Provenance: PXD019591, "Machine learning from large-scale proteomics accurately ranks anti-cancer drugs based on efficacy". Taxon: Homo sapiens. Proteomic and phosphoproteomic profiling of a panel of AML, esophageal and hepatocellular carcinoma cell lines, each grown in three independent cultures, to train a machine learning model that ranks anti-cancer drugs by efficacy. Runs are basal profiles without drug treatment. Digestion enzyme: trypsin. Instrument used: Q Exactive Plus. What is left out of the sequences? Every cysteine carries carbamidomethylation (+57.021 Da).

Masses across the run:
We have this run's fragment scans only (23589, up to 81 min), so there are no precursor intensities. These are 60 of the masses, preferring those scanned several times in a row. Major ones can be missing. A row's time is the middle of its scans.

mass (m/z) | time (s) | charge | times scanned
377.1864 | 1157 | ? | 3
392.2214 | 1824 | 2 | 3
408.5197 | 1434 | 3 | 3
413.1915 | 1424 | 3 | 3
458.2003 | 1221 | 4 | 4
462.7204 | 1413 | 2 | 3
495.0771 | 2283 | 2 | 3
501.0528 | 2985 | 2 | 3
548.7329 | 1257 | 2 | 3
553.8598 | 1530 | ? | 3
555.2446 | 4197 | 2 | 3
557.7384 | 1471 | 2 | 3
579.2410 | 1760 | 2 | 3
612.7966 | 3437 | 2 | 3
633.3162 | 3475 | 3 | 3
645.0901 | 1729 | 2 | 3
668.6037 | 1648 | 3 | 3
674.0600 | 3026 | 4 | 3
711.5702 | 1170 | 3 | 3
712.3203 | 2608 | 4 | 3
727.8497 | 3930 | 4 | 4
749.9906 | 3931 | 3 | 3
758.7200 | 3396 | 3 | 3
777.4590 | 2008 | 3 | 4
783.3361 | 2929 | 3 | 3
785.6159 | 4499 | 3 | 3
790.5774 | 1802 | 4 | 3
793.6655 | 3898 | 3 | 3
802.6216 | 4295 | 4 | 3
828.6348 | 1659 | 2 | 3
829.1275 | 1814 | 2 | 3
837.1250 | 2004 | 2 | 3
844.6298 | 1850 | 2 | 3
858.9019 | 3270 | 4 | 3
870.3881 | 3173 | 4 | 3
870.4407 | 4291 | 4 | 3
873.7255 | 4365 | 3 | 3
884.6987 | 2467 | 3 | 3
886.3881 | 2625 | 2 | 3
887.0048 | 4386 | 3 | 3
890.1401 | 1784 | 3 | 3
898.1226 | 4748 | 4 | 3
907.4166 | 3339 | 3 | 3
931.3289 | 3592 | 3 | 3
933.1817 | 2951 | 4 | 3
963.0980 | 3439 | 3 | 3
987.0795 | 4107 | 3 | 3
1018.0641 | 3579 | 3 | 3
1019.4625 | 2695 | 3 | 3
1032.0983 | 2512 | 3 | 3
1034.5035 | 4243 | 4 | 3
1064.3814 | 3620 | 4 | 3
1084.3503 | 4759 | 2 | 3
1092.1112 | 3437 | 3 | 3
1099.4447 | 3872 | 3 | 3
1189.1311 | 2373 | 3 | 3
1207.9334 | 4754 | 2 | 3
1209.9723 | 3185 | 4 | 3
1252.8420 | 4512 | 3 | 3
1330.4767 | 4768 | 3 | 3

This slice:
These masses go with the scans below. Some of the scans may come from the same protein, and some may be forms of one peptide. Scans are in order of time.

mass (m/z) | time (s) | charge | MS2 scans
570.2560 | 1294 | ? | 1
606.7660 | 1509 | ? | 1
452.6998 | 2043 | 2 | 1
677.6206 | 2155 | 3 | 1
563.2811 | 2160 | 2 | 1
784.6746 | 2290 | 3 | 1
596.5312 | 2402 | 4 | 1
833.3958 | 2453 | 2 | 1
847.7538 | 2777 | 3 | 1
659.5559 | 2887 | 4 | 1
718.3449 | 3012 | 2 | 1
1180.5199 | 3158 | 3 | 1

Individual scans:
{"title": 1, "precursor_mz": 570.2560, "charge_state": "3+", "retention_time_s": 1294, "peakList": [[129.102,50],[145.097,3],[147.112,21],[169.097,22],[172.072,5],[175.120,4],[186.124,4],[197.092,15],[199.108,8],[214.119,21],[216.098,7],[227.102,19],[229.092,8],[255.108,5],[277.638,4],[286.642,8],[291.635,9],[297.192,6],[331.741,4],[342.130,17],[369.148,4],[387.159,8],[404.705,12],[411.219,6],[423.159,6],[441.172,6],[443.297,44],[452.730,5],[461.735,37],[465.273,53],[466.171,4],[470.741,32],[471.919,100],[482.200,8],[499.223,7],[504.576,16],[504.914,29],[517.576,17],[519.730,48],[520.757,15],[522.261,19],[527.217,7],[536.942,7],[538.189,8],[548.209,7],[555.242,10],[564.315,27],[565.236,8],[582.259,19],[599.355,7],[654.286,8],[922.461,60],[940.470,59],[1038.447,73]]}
Matched peaks: y1-H2O at 129.102, y1 at 147.112, a2 at 186.124, b2-NH3 at 197.092, b2 at 214.119, PAK internal at 297.192, PED internal at 342.130, NGNT internal at 387.159, y4 at 443.297, y9-H3PO4^2+ at 470.741, b5-NH3 at 482.200, b5 at 499.223, y9^2+ at 519.730, y10^2+ at 555.242, b6-H2O at 582.259, y6-H3PO4 at 599.355, b7-NH3 at 654.286, y9-H3PO4 at 940.470, y9 at 1038.447
Call: VNNGNTAPEDSS[Phospho]PAKK (0.70); VNNGNTAPEDS[Phospho]SPAKK (0.20)
The peaks do not settle the modification site.

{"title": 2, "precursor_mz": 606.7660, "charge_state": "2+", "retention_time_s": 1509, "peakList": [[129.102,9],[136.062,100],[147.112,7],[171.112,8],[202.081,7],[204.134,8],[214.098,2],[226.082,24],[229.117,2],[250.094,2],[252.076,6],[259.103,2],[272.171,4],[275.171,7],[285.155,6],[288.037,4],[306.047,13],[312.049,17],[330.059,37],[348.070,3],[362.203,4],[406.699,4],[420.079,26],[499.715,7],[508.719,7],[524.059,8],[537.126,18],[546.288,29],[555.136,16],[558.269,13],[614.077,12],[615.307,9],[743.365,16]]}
Matched peaks: y1-H2O at 129.102, y1 at 147.112, b2 at 171.112, y2 at 204.134, GNS internal at 259.103, y3 at 275.171, b3 at 285.155, y4 at 362.203, y6 at 546.288, y7-H3PO4 at 615.307, y9-H3PO4 at 743.365
Call: LGNSGAS[Phospho]PSSAGK (0.99)

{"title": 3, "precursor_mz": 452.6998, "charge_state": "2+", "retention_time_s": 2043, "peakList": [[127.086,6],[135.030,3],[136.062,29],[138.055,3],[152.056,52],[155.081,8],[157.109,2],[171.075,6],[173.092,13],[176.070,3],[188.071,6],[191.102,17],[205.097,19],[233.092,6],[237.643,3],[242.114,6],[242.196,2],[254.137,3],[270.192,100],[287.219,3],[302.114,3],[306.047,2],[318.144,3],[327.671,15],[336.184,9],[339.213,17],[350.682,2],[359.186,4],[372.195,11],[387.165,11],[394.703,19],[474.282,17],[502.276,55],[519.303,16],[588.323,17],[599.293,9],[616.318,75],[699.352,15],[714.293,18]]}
Matched peaks: y2-H2O at 173.092, y2 at 191.102, a2 at 242.196, b2 at 270.192, b3-H3PO4 at 339.213, b6-H3PO4^2+ at 359.186, b4-H3PO4 at 502.276, b5-H3PO4 at 616.318, b5 at 714.293
Call: RLS[Phospho]YNTA (0.99)

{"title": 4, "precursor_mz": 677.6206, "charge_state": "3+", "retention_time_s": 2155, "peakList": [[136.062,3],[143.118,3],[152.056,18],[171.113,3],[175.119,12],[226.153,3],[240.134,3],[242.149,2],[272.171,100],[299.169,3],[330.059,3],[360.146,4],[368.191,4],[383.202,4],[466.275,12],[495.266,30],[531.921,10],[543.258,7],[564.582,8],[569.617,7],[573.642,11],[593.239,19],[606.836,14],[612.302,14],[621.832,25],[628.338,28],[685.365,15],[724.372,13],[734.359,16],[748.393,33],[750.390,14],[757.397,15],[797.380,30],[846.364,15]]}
Matched peaks: GL-CO internal at 143.118, GL internal at 171.113, y1 at 175.119, PK internal at 226.153, b3 at 242.149, y2 at 272.171, b4 at 299.169, b5-H3PO4 at 368.191, PER internal at 383.202, y5-H3PO4 at 495.266, y10-H3PO4^2+ at 543.258, y5 at 593.239, y13-H3PO4^2+ at 734.359, b8-H3PO4 at 750.390, y15-H3PO4^2+ at 846.364
Call: AGLGS[Phospho]PERPPKTS[Phospho]PGS[Phospho]PR (0.85); AGLGS[Phospho]PERPPKT[Phospho]SPGS[Phospho]PR (0.05)
The peaks do not settle the modification site.

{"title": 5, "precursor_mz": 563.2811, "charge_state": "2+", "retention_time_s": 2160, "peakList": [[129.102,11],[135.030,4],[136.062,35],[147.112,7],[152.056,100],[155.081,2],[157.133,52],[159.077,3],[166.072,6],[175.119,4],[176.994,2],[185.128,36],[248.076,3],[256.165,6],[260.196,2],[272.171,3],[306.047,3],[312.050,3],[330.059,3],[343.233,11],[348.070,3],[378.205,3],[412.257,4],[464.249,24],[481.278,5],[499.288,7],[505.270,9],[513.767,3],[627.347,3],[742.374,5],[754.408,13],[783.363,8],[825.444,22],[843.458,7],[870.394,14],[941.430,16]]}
Matched peaks: y1-H2O at 129.102, y1 at 147.112, a2 at 157.133, b2 at 185.128, b3 at 256.165, y3 at 343.233, y4-H3PO4 at 412.257, y5-H3PO4 at 499.288, y7 at 783.363, y9-H3PO4 at 843.458, y8 at 870.394, y9 at 941.430
Call: ALASSVSS[Phospho]PVK (0.80); ALASSVS[Phospho]SPVK (0.15)
The peaks do not settle the modification site.

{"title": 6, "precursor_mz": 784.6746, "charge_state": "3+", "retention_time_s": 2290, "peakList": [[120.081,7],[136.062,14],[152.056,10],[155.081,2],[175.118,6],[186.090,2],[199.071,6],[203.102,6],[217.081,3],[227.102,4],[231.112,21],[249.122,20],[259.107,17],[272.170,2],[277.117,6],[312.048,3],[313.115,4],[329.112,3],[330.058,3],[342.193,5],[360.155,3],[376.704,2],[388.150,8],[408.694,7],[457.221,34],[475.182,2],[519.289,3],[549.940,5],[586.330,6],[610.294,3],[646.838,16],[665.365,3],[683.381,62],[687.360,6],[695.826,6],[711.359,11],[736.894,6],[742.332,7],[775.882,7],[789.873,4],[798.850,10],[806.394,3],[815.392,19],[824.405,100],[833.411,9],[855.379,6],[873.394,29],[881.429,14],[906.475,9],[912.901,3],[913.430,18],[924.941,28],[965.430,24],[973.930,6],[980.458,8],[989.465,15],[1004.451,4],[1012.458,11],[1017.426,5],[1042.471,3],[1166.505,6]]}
Matched peaks: imm(F) at 120.081, PG internal at 155.081, y1 at 175.118, ES-H2O internal at 199.071, ES internal at 217.081, PE internal at 227.102, a2 at 249.122, b2-H2O at 259.107, b2 at 277.117, y6^2+ at 342.193, y7-H3PO4^2+ at 376.704, b3-H2O at 388.150, b4-H2O at 475.182, y5 at 586.330, y12-H3PO4^2+ at 646.838, y6-H2O at 665.365, y6 at 683.381, y12^2+ at 695.826, y13-H3PO4^2+ at 711.359, PEETRE internal at 742.332, y14-H3PO4^2+ at 775.882, y15-H3PO4^2+ at 824.405, y15^2+ at 873.394, y16-H3PO4^2+ at 881.429, y9-H3PO4 at 906.475, y17-H3PO4^2+ at 924.941, y17^2+ at 973.930, y18-H3PO4^2+ at 989.465, y9 at 1004.451
Call: EFESNPEETREPGS[Phospho]PPSVQR (0.99)

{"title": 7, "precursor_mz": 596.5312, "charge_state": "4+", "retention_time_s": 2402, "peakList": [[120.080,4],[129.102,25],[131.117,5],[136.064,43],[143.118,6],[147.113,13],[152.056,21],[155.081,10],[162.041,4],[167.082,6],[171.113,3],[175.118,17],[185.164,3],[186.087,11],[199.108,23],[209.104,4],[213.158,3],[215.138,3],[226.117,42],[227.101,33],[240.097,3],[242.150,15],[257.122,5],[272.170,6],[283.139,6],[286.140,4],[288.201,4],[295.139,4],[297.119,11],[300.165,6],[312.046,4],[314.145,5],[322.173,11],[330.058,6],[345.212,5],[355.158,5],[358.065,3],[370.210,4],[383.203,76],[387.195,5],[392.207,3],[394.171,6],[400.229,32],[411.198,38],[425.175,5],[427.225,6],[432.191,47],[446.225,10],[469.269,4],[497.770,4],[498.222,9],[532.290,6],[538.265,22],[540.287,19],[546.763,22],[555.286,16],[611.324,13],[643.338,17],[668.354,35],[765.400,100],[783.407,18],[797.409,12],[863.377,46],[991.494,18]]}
Matched peaks: GL-CO internal at 143.118, PG internal at 155.081, GL internal at 171.113, y1 at 175.118, QG internal at 186.087, PE-CO internal at 199.108, PQ internal at 226.117, PE internal at 227.101, b2 at 242.150, QQ internal at 257.122, PQG internal at 283.139, QQG internal at 314.145, y6^2+ at 355.158, b3 at 370.210, y3-NH3 at 383.203, y3 at 400.229, PQGQ internal at 411.198, b4 at 427.225, y8^2+ at 432.191, b6-NH3 at 538.265, y5-H3PO4 at 540.287, b6 at 555.286, y6-H3PO4 at 611.324, y7-H3PO4 at 668.354, y8-H3PO4 at 765.400, b8 at 797.409, y8 at 863.377, y10-H3PO4 at 991.494
Call: LQQGAGLESPQGQPEPGAAS[Phospho]PQR (0.99)

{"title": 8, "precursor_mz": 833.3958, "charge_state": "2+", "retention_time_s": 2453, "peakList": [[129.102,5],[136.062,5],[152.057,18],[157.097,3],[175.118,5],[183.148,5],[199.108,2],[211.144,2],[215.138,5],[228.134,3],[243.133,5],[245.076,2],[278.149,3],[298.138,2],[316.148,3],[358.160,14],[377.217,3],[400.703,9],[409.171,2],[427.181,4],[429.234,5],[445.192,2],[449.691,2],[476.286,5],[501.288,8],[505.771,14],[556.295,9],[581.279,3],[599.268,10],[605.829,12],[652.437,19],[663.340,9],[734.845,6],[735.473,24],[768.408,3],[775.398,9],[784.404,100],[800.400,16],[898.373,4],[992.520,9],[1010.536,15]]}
Matched peaks: y1 at 175.118, PI-CO internal at 183.148, TP internal at 199.108, PI internal at 211.144, a2 at 215.138, b2 at 243.133, ED internal at 245.076, DVT-H2O internal at 298.138, DVT internal at 316.148, b3 at 358.160, y7-H3PO4^2+ at 400.703, EDVT internal at 445.192, y7^2+ at 449.691, y4-H3PO4 at 501.288, y9-H3PO4^2+ at 505.771, y10-H3PO4^2+ at 556.295, y4 at 599.268, y11-H3PO4^2+ at 605.829, y12-H3PO4^2+ at 663.340, b7 at 768.408, parent-H3PO4^2+ at 784.404, y7-H3PO4 at 800.400, y7 at 898.373, y9-H3PO4 at 1010.536
Call: IEDVTPIPSDS[Phospho]TRR (0.65); IEDVTPIPSDST[Phospho]RR (0.30)
The peaks do not settle the modification site.

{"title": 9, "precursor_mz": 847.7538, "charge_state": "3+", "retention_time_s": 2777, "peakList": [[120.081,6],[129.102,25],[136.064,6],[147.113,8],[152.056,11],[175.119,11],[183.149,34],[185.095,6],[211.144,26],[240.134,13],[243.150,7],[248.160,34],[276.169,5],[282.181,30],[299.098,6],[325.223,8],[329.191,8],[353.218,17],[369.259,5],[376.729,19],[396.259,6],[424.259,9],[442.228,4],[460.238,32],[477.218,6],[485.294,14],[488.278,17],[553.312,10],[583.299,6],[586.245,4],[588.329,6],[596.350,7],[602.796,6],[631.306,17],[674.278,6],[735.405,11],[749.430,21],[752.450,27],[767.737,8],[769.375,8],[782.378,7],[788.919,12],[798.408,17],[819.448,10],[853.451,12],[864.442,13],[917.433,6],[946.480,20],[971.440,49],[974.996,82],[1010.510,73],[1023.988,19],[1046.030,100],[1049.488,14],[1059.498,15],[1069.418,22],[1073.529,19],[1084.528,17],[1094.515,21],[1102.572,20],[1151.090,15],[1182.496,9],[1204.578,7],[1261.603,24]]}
Matched peaks: y1 at 175.119, PL-CO internal at 183.149, PL internal at 211.144, b3 at 240.134, y4^2+ at 243.150, APL internal at 282.181, a4 at 325.223, b4 at 353.218, y7^2+ at 376.729, a5 at 396.259, b5 at 424.259, y4 at 485.294, y10-H3PO4^2+ at 488.278, y7 at 752.450, y17-H3PO4^2+ at 788.919, y18-H3PO4^2+ at 853.451, y20-H3PO4^2+ at 946.480, y21-H3PO4^2+ at 974.996, y22-H3PO4^2+ at 1010.510, y21^2+ at 1023.988, y23-H3PO4^2+ at 1046.030, y22^2+ at 1059.498, y10 at 1073.529, y24-H3PO4^2+ at 1102.572, y25-H3PO4^2+ at 1151.090
Call: AAPLAAGGEEAAATTSVPGS[Phospho]PGLPGRR (0.99)

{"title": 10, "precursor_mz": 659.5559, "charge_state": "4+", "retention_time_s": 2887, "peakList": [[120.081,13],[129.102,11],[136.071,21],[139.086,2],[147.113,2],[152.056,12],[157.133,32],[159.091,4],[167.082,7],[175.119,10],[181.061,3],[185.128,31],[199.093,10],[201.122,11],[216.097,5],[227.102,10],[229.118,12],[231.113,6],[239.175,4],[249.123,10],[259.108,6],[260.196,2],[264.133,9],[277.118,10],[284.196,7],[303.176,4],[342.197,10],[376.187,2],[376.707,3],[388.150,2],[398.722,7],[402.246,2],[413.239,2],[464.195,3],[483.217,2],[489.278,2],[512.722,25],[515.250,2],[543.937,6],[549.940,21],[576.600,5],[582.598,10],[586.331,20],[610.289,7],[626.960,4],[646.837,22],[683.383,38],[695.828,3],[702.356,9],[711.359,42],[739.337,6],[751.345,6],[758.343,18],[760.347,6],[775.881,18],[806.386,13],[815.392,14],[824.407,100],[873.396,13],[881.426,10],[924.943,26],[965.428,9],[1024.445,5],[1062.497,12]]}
Relative to scan 6, this peptide measures about 283.19 Da heavier. Recurring here: that scan's y1, y5, y6, y6^2+, y12^2+ and y15^2+.
Matched peaks: imm(F) at 120.081, a2 at 157.133, y1 at 175.119, b2 at 185.128, VE-CO internal at 201.122, PE internal at 227.102, VE internal at 229.118, EF-CO internal at 249.123, EF-H2O internal at 259.108, EF internal at 277.118, b3 at 284.196, y2 at 303.176, y6^2+ at 342.197, VEF internal at 376.187, y7-H3PO4^2+ at 376.707, y3 at 402.246, b4 at 413.239, y4 at 489.278, y15^3+ at 582.598, y5 at 586.331, y12-H3PO4^2+ at 646.837, y6 at 683.383, y12^2+ at 695.828, y13-H3PO4^2+ at 711.359, y13-H2O^2+ at 751.345, y13^2+ at 760.347, y14-H3PO4^2+ at 775.881, y15-H3PO4^2+ at 824.407, y15^2+ at 873.396, y16-H3PO4^2+ at 881.426, y17-H3PO4^2+ at 924.943, y17-NH3^2+ at 965.428
Call: ALVEFESNPEETREPGS[Phospho]PPSVQR (0.95)

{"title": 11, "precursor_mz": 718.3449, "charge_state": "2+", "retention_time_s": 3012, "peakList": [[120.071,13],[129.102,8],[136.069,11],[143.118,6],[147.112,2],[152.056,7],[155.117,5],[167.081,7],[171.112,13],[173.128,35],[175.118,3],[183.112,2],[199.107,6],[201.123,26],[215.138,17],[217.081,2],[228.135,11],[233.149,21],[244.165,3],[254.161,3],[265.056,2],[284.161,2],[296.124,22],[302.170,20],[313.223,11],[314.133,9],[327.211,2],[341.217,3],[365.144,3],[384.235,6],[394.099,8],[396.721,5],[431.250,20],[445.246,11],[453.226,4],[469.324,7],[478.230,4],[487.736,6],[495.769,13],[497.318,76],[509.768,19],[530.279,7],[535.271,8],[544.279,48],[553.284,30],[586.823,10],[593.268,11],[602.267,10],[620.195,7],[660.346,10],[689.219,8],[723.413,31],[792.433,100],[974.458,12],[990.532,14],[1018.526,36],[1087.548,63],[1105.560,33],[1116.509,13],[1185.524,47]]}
Matched peaks: a2 at 143.118, b2 at 171.112, SL-CO internal at 173.128, SL-H2O internal at 183.112, SL internal at 201.123, y2-H2O at 215.138, ES internal at 217.081, b3 at 228.135, y2 at 233.149, RP internal at 254.161, S[Phospho]P internal at 265.056, PES-H2O internal at 296.124, y3-H2O at 302.170, a4 at 313.223, PES internal at 314.133, GLR internal at 327.211, b4 at 341.217, GGLR internal at 384.235, PES[Phospho] internal at 394.099, b8-H3PO4^2+ at 396.721, b9-H3PO4^2+ at 445.246, a5 at 469.324, b5 at 497.318, b10-H3PO4^2+ at 509.768, b11-H3PO4^2+ at 553.284, b11-H2O^2+ at 593.268, b11^2+ at 602.267, PES[Phospho]PE internal at 620.195, b7 at 723.413, b8-H3PO4 at 792.433, b10-H3PO4 at 1018.526, b11-H3PO4 at 1105.560, b10 at 1116.509, b11-H2O at 1185.524
Call: LGGLRPES[Phospho]PESLT (0.99)

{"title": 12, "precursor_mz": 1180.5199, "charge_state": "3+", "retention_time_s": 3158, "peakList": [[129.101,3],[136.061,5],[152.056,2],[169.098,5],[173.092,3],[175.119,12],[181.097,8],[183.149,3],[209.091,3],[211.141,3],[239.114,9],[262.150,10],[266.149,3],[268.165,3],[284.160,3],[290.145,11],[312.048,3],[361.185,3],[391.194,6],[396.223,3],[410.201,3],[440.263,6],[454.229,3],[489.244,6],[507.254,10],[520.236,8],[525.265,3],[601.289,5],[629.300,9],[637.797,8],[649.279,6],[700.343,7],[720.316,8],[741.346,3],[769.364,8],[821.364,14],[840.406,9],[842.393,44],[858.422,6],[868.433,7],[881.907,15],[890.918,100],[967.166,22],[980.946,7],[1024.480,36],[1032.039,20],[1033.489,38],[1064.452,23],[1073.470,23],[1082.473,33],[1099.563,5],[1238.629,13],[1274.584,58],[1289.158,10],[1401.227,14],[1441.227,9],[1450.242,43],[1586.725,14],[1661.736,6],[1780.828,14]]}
Matched peaks: b2 at 169.098, TA internal at 173.092, y1 at 175.119, y2 at 262.150, PVS-H2O internal at 266.149, b3 at 268.165, PVS internal at 284.160, y3 at 391.194, PPSQ internal at 410.201, PLNE internal at 454.229, PPPSQ internal at 507.254, y4 at 520.236, b6-H2O at 525.265, y11^2+ at 637.797, y5 at 649.279, y6 at 720.316, b8-H2O at 741.346, y7 at 821.364, b9-H2O at 840.406, y15^2+ at 842.393, b9 at 858.422, y16-H2O^2+ at 881.907, y16^2+ at 890.918, y9 at 1064.452, b11 at 1099.563, y11 at 1274.584, y14 at 1586.725, b16-H3PO4 at 1661.736, y16 at 1780.828
Call: APVSSTESVIQSNT[Phospho]PT[Phospho]PPPSQPLNETAEEESR (0.45); APVSSTESVIQS[Phospho]NT[Phospho]PTPPPSQPLNETAEEESR (0.45); APVSSTESVIQS[Phospho]NTPT[Phospho]PPPSQPLNETAEEESR (0.10)
The peaks do not settle the modification site.

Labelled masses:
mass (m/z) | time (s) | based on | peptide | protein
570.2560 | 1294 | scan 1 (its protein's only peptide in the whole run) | VNNGNTAPEDSS[Phospho]PAKK (site uncertain) | PARP2 (rests on one peptide)
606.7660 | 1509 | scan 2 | LGNSGAS[Phospho]PSSAGK | MGA
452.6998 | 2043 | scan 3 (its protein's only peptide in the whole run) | RLS[Phospho]YNTA | RPL34 (rests on one peptide)
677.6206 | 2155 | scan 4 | AGLGS[Phospho]PERPPKTS[Phospho]PGS[Phospho]PR (site uncertain) | CCDC86
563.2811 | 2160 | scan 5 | ALASSVSS[Phospho]PVK (site uncertain) | MGA
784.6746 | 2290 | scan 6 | EFESNPEETREPGS[Phospho]PPSVQR | CCDC86
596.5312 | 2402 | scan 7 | LQQGAGLESPQGQPEPGAAS[Phospho]PQR | CCDC86
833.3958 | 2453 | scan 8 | IEDVTPIPSDS[Phospho]TRR (site uncertain) | RPS14
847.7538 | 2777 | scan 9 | AAPLAAGGEEAAATTSVPGS[Phospho]PGLPGRR | LRCH4
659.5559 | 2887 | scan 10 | ALVEFESNPEETREPGS[Phospho]PPSVQR | CCDC86
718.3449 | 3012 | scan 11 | LGGLRPES[Phospho]PESLT | CCDC86
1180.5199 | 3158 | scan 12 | APVSSTESVIQSNT[Phospho]PT[Phospho]PPPSQPLNETAEEESR (site uncertain) | EML4

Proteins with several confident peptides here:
- Scans 2 and 5: 2 peptides of MAX gene-associated protein (MGA, Q8IWI9). These scans cover residues 49-59 and 3053-3065 of its 3065 residues.
- Scans 4, 6, 7, 10 and 11: 5 peptides of Coiled-coil domain-containing protein 86 (CCDC86, Q9H6F5). These scans cover residues 11-23 and 31-94 of its 360 residues.